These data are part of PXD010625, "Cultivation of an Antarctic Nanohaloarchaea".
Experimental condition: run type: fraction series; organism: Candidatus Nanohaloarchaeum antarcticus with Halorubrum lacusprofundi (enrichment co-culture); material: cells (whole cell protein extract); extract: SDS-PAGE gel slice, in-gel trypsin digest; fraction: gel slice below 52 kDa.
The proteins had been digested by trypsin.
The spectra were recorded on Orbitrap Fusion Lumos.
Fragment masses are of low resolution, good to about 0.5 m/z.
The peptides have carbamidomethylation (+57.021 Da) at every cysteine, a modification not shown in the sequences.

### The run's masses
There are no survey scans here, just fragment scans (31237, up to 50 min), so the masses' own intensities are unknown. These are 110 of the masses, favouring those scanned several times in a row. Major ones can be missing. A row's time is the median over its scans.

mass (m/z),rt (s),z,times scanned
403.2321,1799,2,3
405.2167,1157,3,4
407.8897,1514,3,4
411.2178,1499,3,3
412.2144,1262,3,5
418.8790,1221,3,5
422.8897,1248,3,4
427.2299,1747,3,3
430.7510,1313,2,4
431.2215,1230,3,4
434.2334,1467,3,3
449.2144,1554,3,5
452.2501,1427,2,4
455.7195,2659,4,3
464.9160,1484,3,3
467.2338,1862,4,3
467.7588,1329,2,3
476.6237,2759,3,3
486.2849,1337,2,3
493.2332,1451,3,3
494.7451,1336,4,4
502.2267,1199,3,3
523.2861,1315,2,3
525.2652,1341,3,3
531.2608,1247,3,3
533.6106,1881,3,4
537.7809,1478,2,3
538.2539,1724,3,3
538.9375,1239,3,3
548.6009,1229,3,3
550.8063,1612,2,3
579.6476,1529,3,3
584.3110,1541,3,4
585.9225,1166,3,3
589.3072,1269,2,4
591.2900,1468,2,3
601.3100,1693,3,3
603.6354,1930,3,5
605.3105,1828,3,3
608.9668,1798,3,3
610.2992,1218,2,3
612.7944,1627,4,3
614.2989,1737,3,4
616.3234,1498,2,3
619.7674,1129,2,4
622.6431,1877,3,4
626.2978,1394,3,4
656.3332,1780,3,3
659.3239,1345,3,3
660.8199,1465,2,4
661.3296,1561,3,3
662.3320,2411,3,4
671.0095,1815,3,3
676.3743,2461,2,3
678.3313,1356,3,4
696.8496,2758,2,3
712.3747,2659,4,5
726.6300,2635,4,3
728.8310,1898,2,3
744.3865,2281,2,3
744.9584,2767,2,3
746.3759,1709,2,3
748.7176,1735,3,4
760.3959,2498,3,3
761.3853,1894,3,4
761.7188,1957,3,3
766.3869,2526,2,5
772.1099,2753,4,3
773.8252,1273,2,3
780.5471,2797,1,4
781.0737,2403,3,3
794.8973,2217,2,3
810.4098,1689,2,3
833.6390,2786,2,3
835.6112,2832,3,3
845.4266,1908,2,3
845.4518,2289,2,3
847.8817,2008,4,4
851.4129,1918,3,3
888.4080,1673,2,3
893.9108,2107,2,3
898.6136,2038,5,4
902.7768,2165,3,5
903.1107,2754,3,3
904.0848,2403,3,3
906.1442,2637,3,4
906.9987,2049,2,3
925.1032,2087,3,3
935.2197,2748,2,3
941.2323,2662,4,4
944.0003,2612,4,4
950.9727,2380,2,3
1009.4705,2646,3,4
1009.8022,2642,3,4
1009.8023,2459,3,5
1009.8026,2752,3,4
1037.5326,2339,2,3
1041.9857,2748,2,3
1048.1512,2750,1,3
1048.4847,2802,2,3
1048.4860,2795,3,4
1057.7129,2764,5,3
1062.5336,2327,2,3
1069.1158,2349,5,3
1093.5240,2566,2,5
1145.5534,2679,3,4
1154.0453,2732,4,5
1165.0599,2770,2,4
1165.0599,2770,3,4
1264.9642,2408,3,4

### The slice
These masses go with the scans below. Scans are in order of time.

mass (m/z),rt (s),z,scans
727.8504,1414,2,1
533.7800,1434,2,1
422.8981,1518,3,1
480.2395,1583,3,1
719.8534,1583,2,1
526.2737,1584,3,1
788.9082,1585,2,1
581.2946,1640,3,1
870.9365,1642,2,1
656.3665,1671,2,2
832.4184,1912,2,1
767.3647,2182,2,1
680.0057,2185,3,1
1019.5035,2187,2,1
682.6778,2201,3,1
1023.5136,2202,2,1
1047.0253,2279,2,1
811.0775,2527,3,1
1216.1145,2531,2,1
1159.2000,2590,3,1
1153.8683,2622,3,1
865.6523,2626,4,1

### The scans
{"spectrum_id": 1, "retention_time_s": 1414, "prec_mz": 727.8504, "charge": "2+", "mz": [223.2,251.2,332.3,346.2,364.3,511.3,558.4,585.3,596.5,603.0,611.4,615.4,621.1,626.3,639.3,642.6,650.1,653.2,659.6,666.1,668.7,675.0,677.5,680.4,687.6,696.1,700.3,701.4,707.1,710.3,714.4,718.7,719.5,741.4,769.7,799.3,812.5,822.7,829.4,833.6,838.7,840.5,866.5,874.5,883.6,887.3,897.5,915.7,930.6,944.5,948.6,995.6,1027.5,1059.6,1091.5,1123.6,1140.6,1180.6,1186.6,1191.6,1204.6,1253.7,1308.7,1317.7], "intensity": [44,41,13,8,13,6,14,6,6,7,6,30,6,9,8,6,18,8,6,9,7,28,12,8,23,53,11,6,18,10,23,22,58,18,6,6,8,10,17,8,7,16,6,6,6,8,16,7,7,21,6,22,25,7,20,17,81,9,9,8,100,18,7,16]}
Proposed sequence: HIIM[+15.9949]DDVGPEGQK (very strong)
Interpreted peaks: 1204.6 y11; 223.2 a2; 251.2 b2; 615.4 y6; 714.4 y7; 944.5 y9; 1091.5 y10; 741.4 b6; 1123.6 b10; 829.4 y8; 1317.7 y12; 840.5 b7; 897.5 b8; 558.4 y5; 332.3 y3; 364.3 b3; 1180.6 b11; 626.3 b5; 1186.6 y11-18; 346.2 b3-18; 1308.7 b12; 603.0 y11^2; 659.6 y12^2; 511.3 b4

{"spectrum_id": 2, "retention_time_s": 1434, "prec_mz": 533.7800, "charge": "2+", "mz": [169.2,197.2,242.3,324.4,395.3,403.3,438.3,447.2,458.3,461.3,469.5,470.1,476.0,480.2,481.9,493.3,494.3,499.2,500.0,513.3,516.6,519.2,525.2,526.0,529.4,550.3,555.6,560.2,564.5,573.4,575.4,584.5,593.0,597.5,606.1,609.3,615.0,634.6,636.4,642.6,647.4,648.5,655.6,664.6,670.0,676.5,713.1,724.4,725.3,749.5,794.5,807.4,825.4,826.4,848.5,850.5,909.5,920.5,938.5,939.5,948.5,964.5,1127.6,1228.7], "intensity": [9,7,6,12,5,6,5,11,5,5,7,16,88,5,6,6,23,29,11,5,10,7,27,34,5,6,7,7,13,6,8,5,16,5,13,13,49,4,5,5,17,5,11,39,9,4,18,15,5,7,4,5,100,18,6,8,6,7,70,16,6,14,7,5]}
Proposed sequence: KLTDDVGYR (very strong)
Interpreted peaks: 825.4 y7; 938.5 y8; 494.3 y4; 826.4 y7 isotope; 939.5 y8 isotope; 724.4 y6; 609.3 y5; 920.5 y8-18; 573.4 b5; 242.3 b2; 458.3 b4; 807.4 y7-18; 725.3 y6 isotope; 395.3 y3

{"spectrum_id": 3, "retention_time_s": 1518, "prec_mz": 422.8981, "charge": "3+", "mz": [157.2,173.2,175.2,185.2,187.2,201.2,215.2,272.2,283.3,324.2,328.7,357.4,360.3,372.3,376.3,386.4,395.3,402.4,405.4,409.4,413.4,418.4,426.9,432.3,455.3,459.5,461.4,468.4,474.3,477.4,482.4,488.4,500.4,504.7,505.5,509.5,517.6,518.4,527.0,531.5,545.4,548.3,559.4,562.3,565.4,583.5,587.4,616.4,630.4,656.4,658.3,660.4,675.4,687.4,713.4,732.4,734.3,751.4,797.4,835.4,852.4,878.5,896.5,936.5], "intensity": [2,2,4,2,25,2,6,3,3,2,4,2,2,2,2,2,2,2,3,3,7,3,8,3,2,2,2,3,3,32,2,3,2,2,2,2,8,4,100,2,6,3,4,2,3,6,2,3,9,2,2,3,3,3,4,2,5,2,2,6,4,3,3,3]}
Proposed sequence: TIVTTGESFRR (very strong)
Interpreted peaks: 527.0 y9^2; 477.4 y8^2; 187.2 a2; 426.9 y7^2; 215.2 b2; 583.5 y10^2; 175.2 y1; 852.4 y7; 936.5 b9; 565.4 y4; 376.3 y6^2; 751.4 y6

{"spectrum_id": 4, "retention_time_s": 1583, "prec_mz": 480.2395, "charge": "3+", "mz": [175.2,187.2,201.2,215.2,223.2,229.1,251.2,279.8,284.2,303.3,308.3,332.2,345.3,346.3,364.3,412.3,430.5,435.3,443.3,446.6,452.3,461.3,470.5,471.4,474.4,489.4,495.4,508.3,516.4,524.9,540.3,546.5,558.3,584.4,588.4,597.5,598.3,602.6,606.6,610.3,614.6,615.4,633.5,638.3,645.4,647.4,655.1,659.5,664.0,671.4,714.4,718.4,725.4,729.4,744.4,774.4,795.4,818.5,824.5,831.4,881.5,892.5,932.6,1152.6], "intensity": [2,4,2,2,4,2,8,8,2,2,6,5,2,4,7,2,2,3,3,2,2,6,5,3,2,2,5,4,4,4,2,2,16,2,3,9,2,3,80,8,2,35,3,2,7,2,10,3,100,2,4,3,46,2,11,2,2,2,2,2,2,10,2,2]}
Compared with scan 1, this peptide measures about 15.99 Da lighter. The peaks in common include scan 1's b2, b3, y3, y5, y6 and y7. Moved by the same mass: that scan's b4 to 495.4, b5 to 610.3, b6 to 725.4, b7 to 824.5, b8 to 881.5.
Proposed sequence: HIIMDDVGPEGQK (very strong)
Interpreted peaks: 725.4 b6; 615.4 y6; 558.3 y5; 610.3 b5; 279.8 y5^2; 251.2 b2; 364.3 b3; 461.3 y4; 308.3 y6^2; 332.2 y3; 495.4 b4; 223.2 a2; 346.3 b3-18; 714.4 y7; 443.3 y4-18; 824.5 b7; 540.3 y5-18; 881.5 b8

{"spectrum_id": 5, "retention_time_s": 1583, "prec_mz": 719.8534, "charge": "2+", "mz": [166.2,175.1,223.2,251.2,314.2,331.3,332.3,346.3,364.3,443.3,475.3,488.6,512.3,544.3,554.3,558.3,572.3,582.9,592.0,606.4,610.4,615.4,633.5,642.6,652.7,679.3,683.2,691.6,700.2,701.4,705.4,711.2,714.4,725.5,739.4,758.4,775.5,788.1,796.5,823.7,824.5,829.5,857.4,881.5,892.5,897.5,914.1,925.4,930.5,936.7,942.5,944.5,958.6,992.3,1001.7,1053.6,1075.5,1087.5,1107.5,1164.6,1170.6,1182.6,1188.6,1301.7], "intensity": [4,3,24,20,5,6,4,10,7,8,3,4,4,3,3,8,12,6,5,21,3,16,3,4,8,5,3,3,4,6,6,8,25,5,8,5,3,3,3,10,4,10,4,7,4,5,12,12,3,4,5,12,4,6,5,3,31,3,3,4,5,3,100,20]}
The same neutral mass as scan 4, in a different charge state and at about the same time. The peaks in common include that scan's b5, b6, b7, b8, y3, y5, y6 and y7.
Proposed sequence: HIIMDDVGPEGQK (very strong)
Interpreted peaks: 1188.6 y11; 1075.5 y10; 714.4 y7; 223.2 a2; 251.2 b2; 1301.7 y12; 615.4 y6; 944.5 y9; 829.5 y8; 346.3 b3-18; 558.3 y5; 443.3 y4-18; 364.3 b3; 881.5 b8; 314.2 y3-18; 725.5 b6; 1170.6 y11-18; 332.3 y3; 824.5 b7; 1164.6 b11; 1107.5 b10; 796.5 a7; 610.4 b5

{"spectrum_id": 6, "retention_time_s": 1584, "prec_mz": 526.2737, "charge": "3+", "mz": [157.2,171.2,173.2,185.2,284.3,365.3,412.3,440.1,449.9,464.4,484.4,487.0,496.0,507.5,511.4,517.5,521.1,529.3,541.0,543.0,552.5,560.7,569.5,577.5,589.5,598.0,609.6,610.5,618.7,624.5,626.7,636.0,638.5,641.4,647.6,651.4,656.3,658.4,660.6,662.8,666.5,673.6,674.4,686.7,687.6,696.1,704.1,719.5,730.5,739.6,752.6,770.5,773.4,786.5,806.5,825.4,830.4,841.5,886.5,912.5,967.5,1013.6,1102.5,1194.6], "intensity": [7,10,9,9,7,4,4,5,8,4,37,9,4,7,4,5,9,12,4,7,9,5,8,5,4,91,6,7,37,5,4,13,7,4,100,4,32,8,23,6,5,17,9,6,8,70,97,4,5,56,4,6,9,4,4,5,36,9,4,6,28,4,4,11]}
Proposed sequence: VAIVGGIHGDEPAGER (very strong)
Interpreted peaks: 647.6 y13^2; 704.1 y14^2; 598.0 y12^2; 739.6 y15^2; 484.4 y9^2; 830.4 y8; 967.5 y9; 529.3 y5; 1194.6 y12; 171.2 b2; 773.4 y7; 569.5 y11^2; 658.4 y6; 157.2 y1-18; 284.3 b3; 610.5 b7; 511.4 y5-18; 641.4 y6-17; 541.0 y10^2; 786.5 b9-18

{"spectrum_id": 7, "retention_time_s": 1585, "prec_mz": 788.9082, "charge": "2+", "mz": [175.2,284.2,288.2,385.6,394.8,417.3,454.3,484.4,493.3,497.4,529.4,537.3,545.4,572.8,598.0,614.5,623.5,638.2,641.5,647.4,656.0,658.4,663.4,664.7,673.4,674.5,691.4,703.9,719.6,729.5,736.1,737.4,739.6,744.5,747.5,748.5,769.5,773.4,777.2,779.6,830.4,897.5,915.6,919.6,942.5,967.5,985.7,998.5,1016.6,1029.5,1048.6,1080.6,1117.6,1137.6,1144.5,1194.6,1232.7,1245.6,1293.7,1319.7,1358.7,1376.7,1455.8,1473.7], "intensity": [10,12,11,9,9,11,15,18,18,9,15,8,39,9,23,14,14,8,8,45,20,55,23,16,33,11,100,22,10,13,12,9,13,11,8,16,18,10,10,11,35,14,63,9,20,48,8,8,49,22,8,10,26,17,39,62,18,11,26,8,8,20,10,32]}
The same neutral mass as scan 6, in a different charge state and at about the same time. Shared peaks include scan 6's y8, y9, y9^2, y12, y12^2, y13^2, y14^2 and y15^2.
Proposed sequence: VAIVGGIHGDEPAGER (very strong)
Interpreted peaks: 1194.6 y12; 658.4 y6; 967.5 y9; 647.4 y13^2; 830.4 y8; 1293.7 y13; 1117.6 a12; 598.0 y12^2; 703.9 y14^2; 484.4 y9^2; 1137.6 y11; 529.4 y5; 729.5 b8-18; 739.6 y15^2; 284.2 b3; 773.4 y7; 175.2 y1; 1080.6 y10; 497.4 b6; 919.6 b10; 1048.6 b11; 747.5 b8; 638.2 y13-18^2; 641.5 y6-17

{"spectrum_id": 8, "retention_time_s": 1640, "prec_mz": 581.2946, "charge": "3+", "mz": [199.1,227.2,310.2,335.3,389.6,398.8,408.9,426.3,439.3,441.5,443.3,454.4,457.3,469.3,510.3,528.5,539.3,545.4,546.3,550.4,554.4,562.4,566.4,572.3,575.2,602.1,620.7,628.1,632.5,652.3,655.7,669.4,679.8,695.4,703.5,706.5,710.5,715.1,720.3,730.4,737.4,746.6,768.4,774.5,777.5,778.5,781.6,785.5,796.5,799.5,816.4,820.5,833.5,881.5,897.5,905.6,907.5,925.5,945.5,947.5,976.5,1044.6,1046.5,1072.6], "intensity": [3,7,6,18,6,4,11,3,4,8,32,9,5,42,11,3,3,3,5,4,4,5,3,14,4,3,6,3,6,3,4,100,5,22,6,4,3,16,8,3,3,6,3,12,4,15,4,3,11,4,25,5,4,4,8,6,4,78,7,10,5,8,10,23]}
Proposed sequence: RAAAVPETEFPEPGNR via the M+1 peak (very strong)
Interpreted peaks: 669.4 y6; 925.5 b9; 469.3 b5; 443.3 y4; 816.4 y7; 1072.6 b10; 695.4 b7; 335.3 y6^2; 778.5 b8-18; 572.3 y5; 796.5 b8; 408.9 y7^2; 1046.5 y9; 454.4 b9-18^2; 1044.6 a10; 897.5 a9; 945.5 y8; 554.4 y5-18; 907.5 b9-18; 398.8 b8^2; 652.3 y6-17; 566.4 b6

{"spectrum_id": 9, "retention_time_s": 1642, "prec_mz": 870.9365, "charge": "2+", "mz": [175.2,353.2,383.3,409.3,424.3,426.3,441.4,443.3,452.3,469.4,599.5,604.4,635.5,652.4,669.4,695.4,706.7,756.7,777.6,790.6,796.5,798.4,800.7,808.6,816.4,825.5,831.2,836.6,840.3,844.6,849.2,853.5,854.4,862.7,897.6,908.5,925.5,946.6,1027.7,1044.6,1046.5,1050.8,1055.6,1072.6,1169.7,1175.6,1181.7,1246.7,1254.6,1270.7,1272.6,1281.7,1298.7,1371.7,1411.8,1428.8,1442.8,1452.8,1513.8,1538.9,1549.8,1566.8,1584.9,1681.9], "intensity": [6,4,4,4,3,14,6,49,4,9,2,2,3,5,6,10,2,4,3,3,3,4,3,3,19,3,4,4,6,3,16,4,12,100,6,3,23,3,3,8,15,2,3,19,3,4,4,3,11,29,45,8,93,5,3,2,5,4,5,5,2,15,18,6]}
Proposed sequence: RAAAVPETEFPEPGNR (very strong)
Interpreted peaks: 1298.7 b12; 443.3 y4; 1272.6 y11; 1270.7 a12; 925.5 b9; 816.4 y7; 1072.6 b10; 1584.9 y15; 1566.8 b15; 1046.5 y9; 426.3 y4-17; 1254.6 y11-18; 695.4 b7; 469.4 b5; 1044.6 a10; 1281.7 b12-17; 897.6 a9; 175.2 y1; 669.4 y6; 441.4 a5; 1371.7 y12; 1513.8 y14; 1538.9 a15; 652.4 y6-17; 1442.8 y13; 798.4 y7-18; 353.2 b4-17; 452.3 b5-17; 1175.6 y10; 1452.8 b14; 796.5 b8; 908.5 b9-17; 1169.7 b11; 1055.6 b10-17; 1549.8 b15-17

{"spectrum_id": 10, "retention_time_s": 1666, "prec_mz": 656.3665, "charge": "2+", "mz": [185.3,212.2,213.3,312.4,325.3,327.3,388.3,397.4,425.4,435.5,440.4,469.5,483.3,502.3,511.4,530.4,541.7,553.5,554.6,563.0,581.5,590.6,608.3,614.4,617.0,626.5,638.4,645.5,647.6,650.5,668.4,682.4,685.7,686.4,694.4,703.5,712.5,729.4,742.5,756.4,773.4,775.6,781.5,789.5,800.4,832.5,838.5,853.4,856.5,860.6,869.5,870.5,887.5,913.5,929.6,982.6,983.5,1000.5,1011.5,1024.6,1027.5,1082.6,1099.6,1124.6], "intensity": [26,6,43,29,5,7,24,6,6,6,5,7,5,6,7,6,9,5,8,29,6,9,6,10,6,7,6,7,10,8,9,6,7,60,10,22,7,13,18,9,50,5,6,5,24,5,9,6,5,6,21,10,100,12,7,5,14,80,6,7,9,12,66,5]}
Proposed sequence: LVVLNSPSNPSGK (very strong)
Interpreted peaks: 887.5 y9; 1000.5 y10; 1099.6 y11; 686.4 y7; 773.4 y8; 213.3 b2; 312.4 b3; 185.3 a2; 388.3 y4; 869.5 y9-18; 983.5 y10-17; 1082.6 y11-17; 647.6 p-18^2; 668.4 y7-18; 756.4 y8-17; 626.5 b6; 511.4 a5; 502.3 y5; 425.4 b4; 397.4 a4; 982.6 y10-18

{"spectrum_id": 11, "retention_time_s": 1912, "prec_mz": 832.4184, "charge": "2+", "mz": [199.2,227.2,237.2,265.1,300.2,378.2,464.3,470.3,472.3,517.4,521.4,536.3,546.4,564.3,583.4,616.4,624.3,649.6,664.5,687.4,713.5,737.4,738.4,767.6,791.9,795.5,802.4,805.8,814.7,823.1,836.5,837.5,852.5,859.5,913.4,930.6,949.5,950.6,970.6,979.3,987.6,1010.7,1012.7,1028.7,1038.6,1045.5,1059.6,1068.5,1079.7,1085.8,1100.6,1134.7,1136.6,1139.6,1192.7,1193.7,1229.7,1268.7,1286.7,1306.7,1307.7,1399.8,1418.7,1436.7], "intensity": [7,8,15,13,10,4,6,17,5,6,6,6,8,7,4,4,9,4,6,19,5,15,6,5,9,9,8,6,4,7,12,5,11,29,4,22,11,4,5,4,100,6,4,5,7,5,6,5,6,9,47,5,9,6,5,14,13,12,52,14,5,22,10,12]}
Proposed sequence: TYLGEIGAGDAVNVER (very strong)
Interpreted peaks: 987.6 y10; 1286.7 y13; 1100.6 y11; 859.5 y8; 930.6 y9; 1399.8 y14; 687.4 y6; 237.2 a2; 1229.7 y12; 265.1 b2; 1268.7 y13-18; 949.5 a10; 546.4 b5-18; 802.4 y7; 564.3 b5; 536.3 a5; 517.4 y4; 378.2 b3; 616.4 y5; 649.6 a6

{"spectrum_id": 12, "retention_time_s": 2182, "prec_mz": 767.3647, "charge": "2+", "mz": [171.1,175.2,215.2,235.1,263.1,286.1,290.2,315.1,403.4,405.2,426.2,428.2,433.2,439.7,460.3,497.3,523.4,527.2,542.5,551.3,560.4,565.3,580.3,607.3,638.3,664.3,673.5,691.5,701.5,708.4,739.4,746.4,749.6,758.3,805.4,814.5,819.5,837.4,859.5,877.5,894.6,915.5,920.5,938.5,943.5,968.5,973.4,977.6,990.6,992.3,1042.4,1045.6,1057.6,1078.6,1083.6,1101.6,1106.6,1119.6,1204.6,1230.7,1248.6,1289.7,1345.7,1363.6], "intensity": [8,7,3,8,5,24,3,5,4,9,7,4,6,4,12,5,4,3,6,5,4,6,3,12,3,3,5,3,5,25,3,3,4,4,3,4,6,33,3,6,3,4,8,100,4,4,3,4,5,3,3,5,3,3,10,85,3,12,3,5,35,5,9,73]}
Proposed sequence: AVDFYTETFGLDR (very strong)
Interpreted peaks: 938.5 y8; 1101.6 y9; 1363.6 y11; 1248.6 y10; 837.4 y7; 708.4 y6; 286.1 b3; 607.3 y5; 460.3 y4; 1083.6 y9-18; 1345.7 y11-18; 405.2 a4; 171.1 b2; 920.5 y8-18; 175.2 y1; 433.2 b4; 551.3 y9^2; 1230.7 y10-18; 758.3 p-18^2; 403.4 y3; 290.2 y2

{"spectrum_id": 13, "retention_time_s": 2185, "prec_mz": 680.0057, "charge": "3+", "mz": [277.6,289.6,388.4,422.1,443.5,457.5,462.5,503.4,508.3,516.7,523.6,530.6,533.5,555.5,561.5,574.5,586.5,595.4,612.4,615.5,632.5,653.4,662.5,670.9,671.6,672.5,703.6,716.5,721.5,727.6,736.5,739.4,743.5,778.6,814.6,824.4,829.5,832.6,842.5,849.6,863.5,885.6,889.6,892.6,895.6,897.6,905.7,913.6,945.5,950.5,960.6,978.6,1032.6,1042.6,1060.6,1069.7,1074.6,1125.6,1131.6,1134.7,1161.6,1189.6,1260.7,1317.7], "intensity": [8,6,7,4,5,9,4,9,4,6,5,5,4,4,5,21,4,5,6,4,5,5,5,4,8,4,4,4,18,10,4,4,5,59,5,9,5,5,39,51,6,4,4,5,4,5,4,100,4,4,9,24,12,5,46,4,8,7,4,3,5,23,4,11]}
Proposed sequence: AVRVWDDAFEAGFADVAAK (very strong)
Interpreted peaks: 913.6 b8; 778.6 y8; 849.6 y9; 1060.6 b9; 842.5 b7; 978.6 y10; 1189.6 b10; 574.5 y6; 721.5 y7; 1032.6 a9; 1317.7 b12; 727.6 b6; 824.4 b7-18; 457.5 b8^2; 960.6 y10-18; 503.4 y5; 1125.6 y11; 388.4 y4; 612.4 b5; 1042.6 b9-18; 832.6 y9-17; 885.6 a8; 1260.7 b11; 703.6 y7-18; 895.6 b8-18

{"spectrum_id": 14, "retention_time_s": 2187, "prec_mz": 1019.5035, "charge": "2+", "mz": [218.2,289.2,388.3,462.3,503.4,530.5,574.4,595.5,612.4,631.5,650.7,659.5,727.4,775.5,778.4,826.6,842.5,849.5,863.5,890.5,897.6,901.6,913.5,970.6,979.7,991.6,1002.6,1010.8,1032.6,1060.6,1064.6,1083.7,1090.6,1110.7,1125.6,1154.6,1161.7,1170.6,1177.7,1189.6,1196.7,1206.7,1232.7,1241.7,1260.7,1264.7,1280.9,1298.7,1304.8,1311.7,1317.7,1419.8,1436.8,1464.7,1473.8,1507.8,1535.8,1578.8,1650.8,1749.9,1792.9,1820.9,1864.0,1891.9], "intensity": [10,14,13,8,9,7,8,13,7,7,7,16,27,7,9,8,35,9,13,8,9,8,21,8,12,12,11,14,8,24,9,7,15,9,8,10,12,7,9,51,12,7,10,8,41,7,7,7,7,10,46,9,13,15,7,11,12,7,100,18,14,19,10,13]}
Same neutral mass as scan 13, in a different charge state and at about the same time. The peaks in common include that scan's b11, b12, y4, y5, y6, y8, y9 and y11.
Proposed sequence: AVRVWDDAFEAGFADVAAK (very strong)
Interpreted peaks: 1650.8 b15; 1189.6 b10; 1317.7 b12; 1260.7 b11; 842.5 b7; 727.4 b6; 1060.6 b9; 913.5 b8; 1820.9 b17; 1749.9 b16; 659.5 b12^2; 1464.7 b13; 1010.8 p-18^2; 289.2 y3; 1792.9 a17; 388.3 y4; 1891.9 b18; 595.5 b5-17 or b10^2; 1535.8 b14; 1196.7 y12; 1161.7 a10; 1507.8 a14; 1232.7 a11; 1311.7 y13; 1864.0 a18; 218.2 y2; 503.4 y5; 849.5 y9; 778.4 y8; 1032.6 a9; 574.4 y6; 1125.6 y11; 612.4 b5

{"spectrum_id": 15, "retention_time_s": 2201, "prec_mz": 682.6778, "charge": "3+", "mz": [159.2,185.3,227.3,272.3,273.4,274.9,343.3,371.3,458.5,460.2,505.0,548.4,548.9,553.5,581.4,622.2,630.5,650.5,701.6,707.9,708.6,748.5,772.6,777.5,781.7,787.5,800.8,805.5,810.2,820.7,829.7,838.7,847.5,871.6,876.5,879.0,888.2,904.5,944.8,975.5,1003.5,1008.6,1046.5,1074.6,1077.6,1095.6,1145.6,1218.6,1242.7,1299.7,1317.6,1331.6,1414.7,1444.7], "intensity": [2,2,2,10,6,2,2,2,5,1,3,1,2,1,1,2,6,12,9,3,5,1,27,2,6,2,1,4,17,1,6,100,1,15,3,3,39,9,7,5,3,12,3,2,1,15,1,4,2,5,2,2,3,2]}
Proposed sequence: SALVGGFDGFSHVAAGDLIGR (strong)
Interpreted peaks: 838.7 y17^2; 888.2 y18^2; 772.6 y8; 810.2 y16^2; 871.6 y9; 1095.6 y11; 1008.6 y10; 650.5 y13^2; 272.3 b3; 701.6 y7; 944.8 y19^2; 630.5 y6; 829.7 y17-18^2; 781.7 y15^2; 1299.7 y13; 458.5 y4; 707.9 y14^2; 1414.7 y14; 505.0 y10^2; 1242.7 y12; 787.5 b9-17; 159.2 b2; 371.3 b4

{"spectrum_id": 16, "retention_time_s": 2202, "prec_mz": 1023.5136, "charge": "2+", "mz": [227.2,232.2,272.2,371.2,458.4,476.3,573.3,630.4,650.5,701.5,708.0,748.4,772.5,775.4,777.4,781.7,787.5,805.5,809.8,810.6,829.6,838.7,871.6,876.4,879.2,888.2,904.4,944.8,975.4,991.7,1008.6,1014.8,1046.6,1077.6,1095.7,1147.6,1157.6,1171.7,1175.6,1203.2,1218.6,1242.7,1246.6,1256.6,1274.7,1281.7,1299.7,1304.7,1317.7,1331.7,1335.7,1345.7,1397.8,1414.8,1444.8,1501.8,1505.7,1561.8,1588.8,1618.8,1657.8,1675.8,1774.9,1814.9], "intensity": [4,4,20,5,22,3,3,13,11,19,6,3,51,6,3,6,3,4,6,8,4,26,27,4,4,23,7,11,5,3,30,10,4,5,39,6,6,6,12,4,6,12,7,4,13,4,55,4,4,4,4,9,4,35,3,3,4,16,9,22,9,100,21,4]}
The same neutral mass as scan 15, at another charge and at about the same time. The peaks in common include scan 15's y13, y13^2, y14, y14^2, y15^2, y17^2, y18^2 and y19^2.
Proposed sequence: SALVGGFDGFSHVAAGDLIGR (strong)
Interpreted peaks: 1675.8 y17; 1299.7 y13; 772.5 y8; 1095.7 y11; 1414.8 y14; 1008.6 y10; 871.6 y9; 838.7 y17^2; 888.2 y18^2; 1618.8 y16; 458.4 y4; 1774.9 y18; 272.2 b3; 701.5 y7; 1561.8 y15; 630.4 y6; 1274.7 b13; 1242.7 y12; 1175.6 b12; 944.8 y19^2; 650.5 y13^2; 1014.8 p-18^2; 1657.8 y17-18; 1588.8 b17; 1345.7 b14; 1246.6 a13; 781.7 y15^2; 1147.6 a12; 1157.6 b12-18; 708.0 y14^2; 1077.6 y11-18; 371.2 b4; 1281.7 y13-18; 1397.8 y14-17; 232.2 y2; 829.6 y17-18^2; 1317.7 a14; 1814.9 b19; 1256.6 b13-18; 991.7 y10-17; 573.3 y5

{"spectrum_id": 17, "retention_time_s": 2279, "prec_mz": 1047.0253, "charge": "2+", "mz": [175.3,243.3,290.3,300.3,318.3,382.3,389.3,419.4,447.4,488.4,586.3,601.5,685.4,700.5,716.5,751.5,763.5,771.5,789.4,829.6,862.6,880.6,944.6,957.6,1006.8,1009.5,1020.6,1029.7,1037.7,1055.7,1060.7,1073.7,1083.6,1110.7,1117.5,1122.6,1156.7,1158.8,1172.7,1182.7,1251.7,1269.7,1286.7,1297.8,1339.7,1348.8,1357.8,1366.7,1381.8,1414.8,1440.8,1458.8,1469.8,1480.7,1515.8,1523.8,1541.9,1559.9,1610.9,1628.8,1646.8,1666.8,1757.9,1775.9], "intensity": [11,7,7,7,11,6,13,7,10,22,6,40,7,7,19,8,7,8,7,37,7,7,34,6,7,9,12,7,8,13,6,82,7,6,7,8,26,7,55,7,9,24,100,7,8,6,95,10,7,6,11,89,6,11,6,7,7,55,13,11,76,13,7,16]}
Proposed sequence: FGLESTTANVEDLDIVVDR (very strong)
Interpreted peaks: 1286.7 y11; 1357.8 y12; 1458.8 y13; 1073.7 y9; 1646.8 y15; 1559.9 y14; 1172.7 y10; 601.5 y5; 829.6 y7; 944.6 y8; 1269.7 y11-17; 488.4 y4; 716.5 y6; 1775.9 y16; 1055.7 y9-18; 389.3 y3; 1020.6 b10; 175.3 y1; 1628.8 y15-18; 318.3 b3; 1440.8 y13-18; 447.4 b4; 771.5 y14-18^2; 1339.7 y12-18; 1541.9 y14-18; 419.4 a4; 789.4 b8-18; 300.3 b3-18; 1757.9 y16-18

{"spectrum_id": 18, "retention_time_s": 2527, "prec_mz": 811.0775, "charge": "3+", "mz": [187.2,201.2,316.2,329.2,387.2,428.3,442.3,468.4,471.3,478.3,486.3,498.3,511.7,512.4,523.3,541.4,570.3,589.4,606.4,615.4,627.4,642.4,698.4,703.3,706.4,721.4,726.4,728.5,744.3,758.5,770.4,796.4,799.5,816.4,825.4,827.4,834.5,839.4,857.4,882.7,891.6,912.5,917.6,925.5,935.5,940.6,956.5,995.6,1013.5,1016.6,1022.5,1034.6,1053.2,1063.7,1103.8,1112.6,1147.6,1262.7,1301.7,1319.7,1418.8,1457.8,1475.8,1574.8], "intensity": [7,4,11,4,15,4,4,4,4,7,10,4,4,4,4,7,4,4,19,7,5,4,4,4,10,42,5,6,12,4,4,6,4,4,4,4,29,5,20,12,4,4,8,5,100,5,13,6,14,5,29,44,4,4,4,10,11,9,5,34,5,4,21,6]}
Proposed sequence: DAEAVEELVGVGDLVTLDQTTTR (very strong)
Interpreted peaks: 935.5 y8; 1034.6 y9; 721.4 y6; 1319.7 y12; 834.5 y7; 1475.8 y14; 857.4 b8; 606.4 y5; 387.2 b4; 1013.5 b10; 956.5 b9; 744.3 b7; 1147.6 y10; 316.2 b3; 1112.6 b11; 486.3 b5; 1262.7 y11; 917.6 y8-18; 615.4 b6; 187.2 b2; 478.3 y4; 995.6 b10-18; 1574.8 y15; 839.4 b8-18; 1301.7 y12-18; 1418.8 y13; 1016.6 y9-18; 799.5 b16^2; 1457.8 y14-18; 589.4 y5-17; 816.4 y7-18; 703.3 y6-18

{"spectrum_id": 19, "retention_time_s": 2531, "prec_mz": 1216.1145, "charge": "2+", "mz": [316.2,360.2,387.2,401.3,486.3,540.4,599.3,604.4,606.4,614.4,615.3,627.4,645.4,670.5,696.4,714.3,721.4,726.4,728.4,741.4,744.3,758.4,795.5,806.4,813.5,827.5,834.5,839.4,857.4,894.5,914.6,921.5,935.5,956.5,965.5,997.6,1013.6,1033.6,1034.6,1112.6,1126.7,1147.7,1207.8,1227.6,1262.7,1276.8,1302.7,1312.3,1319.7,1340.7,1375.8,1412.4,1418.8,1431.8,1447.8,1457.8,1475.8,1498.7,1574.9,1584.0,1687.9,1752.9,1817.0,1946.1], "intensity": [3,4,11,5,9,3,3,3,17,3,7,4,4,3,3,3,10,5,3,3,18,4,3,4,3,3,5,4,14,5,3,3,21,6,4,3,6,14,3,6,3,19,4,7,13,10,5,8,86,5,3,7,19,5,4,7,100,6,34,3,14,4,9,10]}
Same neutral mass as scan 18, at another charge and at about the same time. Recurring here: scan 18's y8, y9, y10, y11, y12, y13, y14 and y15.
Proposed sequence: DAEAVEELVGVGDLVTLDQTTTR (very strong)
Interpreted peaks: 1475.8 y14; 1319.7 y12; 1574.9 y15; 935.5 y8; 1147.7 y10; 1418.8 y13; 744.3 b7; 606.4 y5; 1687.9 y16; 857.4 b8; 1262.7 y11; 387.2 b4; 1946.1 y18; 721.4 y6; 486.3 b5; 1817.0 y17; 615.3 b6; 1457.8 y14-18; 1013.6 b10; 1112.6 b11; 956.5 b9; 834.5 y7; 726.4 b7-18; 1302.7 y12-17; 839.4 b8-18; 360.2 y3-17; 1034.6 y9; 316.2 b3

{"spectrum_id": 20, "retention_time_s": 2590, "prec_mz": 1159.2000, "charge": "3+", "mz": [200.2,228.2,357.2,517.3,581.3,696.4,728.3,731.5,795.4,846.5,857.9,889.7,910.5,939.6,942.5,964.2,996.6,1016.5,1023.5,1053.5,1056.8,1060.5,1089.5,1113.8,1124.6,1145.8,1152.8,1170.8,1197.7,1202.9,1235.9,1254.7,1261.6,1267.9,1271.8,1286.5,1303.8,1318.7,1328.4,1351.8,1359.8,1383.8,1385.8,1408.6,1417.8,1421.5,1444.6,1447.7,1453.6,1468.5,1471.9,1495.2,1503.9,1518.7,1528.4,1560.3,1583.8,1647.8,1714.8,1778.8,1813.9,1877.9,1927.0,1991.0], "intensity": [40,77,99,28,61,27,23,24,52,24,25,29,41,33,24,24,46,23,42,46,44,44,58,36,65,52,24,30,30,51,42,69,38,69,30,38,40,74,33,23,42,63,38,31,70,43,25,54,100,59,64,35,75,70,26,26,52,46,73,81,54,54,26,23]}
Proposed sequence: NLELTADNAEDIADIVMEAEGHTLDVDSATM[+15.9949]R (very strong)
Interpreted peaks: 1453.6 y27^2; 357.2 b3; 1778.8 y16; 228.2 b2; 1503.9 y28^2; 1318.7 y12; 1518.7 y14; 1417.8 y26^2; 1267.9 y23^2; 1124.6 y10; 581.3 y5; 1877.9 y17; 1447.7 y13; 1145.8 y21^2; 795.4 y7; 1202.9 y22^2; 1053.5 y19^2; 1647.8 y15; 1023.5 y9; 910.5 y8; 200.2 a2; 1261.6 y11; 939.6 y17^2; 889.7 y16^2; 696.4 y6; 1560.3 y29^2; 942.5 b9; 1991.0 y18

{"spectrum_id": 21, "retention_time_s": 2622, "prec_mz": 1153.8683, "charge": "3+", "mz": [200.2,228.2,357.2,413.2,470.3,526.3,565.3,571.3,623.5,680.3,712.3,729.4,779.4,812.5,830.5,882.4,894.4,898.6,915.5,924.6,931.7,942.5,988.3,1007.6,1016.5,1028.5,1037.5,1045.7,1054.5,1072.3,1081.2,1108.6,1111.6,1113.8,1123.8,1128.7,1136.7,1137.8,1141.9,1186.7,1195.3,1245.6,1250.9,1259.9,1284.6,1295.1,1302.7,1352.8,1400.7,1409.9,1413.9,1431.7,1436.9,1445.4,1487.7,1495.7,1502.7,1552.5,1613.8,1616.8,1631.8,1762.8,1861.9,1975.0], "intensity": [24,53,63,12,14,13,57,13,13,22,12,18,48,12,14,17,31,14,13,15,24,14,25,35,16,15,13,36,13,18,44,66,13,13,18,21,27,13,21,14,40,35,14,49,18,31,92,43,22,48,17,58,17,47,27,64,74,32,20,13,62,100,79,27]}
Compared with scan 20, the neutral mass is about 16.00 Da lighter. Recurring here: that scan's b2, b3 and b9. Moved by the same mass: that scan's y5 to 565.3, y6 to 680.3, y7 to 779.4, y8 to 894.4, y9 to 1007.6.
Proposed sequence: NLELTADNAEDIADIVMEAEGHTLDVDSATMR (very strong)
Interpreted peaks: 1762.8 y16; 1302.7 y12; 1861.9 y17; 1502.7 y14; 1108.6 y10; 1495.7 y28^2; 357.2 b3; 1631.8 y15; 1431.7 y13; 565.3 y5; 228.2 b2; 1259.9 y23^2; 779.4 y7; 1409.9 y26^2; 1445.4 y27^2; 1081.2 y20^2; 1195.3 y22^2; 1045.7 y19^2; 1245.6 y11; 1007.6 y9; 1552.5 y29^2; 1295.1 y24^2; 894.4 y8; 1975.0 y18; 988.3 y18^2; 931.7 y17^2; 200.2 a2; 680.3 y6; 1400.7 y26-18^2; 1128.7 y21-18^2; 1613.8 y15-18; 729.4 a7; 1284.6 y12-18; 924.6 b9-18; 1186.7 b11; 942.5 b9; 470.3 b4; 1616.8 y30^2; 571.3 b5; 623.5 y11^2; 1054.5 b10-17

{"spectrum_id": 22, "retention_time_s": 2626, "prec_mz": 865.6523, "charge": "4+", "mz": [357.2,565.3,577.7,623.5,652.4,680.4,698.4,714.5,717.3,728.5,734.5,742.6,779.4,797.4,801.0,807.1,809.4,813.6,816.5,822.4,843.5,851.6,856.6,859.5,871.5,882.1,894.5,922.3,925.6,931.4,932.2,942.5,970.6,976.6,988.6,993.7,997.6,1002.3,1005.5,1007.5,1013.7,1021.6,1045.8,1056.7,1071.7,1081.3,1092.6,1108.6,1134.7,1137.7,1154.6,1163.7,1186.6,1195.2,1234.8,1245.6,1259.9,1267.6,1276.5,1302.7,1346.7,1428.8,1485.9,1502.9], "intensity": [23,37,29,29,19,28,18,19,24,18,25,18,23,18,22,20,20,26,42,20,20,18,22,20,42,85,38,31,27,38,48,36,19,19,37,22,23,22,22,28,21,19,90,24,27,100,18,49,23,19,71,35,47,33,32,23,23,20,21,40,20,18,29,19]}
The same neutral mass as scan 21, in a different charge state and at about the same time. Shared peaks include scan 21's y11^2, y12, y14, y17^2, y19^2, y20^2, y22^2 and y23^2.
Proposed sequence: NLELTADNAEDIADIVMEAEGHTLDVDSATMR (very strong)
Interpreted peaks: 1081.3 y20^2; 1045.8 y19^2; 882.1 y16^2; 1108.6 y10; 1186.6 b11; 816.5 y15^2; 871.5 b8; 1302.7 y12; 894.5 y8; 931.4 y17^2; 565.3 y5; 942.5 b9; 1195.2 y22^2; 623.5 y11^2; 1007.5 y9; 680.4 y6; 1245.6 y11; 997.6 y28^3; 357.2 b3; 1259.9 y23^2; 779.4 y7; 843.5 a8; 1137.7 y21^2; 1502.9 y14; 970.6 b18-18^2; 797.4 y22^3

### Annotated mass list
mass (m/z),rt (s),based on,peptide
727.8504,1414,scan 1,HIIM[+15.9949]DDVGPEGQK
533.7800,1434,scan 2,KLTDDVGYR
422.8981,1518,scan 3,TIVTTGESFRR
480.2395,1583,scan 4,HIIMDDVGPEGQK
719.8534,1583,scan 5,HIIMDDVGPEGQK
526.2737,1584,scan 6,VAIVGGIHGDEPAGER
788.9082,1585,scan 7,VAIVGGIHGDEPAGER
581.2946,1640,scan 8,RAAAVPETEFPEPGNR via the M+1 peak
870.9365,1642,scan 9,RAAAVPETEFPEPGNR
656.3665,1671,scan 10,LVVLNSPSNPSGK
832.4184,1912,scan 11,TYLGEIGAGDAVNVER
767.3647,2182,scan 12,AVDFYTETFGLDR
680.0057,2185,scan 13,AVRVWDDAFEAGFADVAAK
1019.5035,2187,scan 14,AVRVWDDAFEAGFADVAAK
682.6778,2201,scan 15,SALVGGFDGFSHVAAGDLIGR
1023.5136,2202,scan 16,SALVGGFDGFSHVAAGDLIGR
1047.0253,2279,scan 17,FGLESTTANVEDLDIVVDR
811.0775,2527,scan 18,DAEAVEELVGVGDLVTLDQTTTR
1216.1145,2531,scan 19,DAEAVEELVGVGDLVTLDQTTTR
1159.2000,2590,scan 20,NLELTADNAEDIADIVMEAEGHTLDVDSATM[+15.9949]R
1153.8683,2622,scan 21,NLELTADNAEDIADIVMEAEGHTLDVDSATMR
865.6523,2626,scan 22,NLELTADNAEDIADIVMEAEGHTLDVDSATMR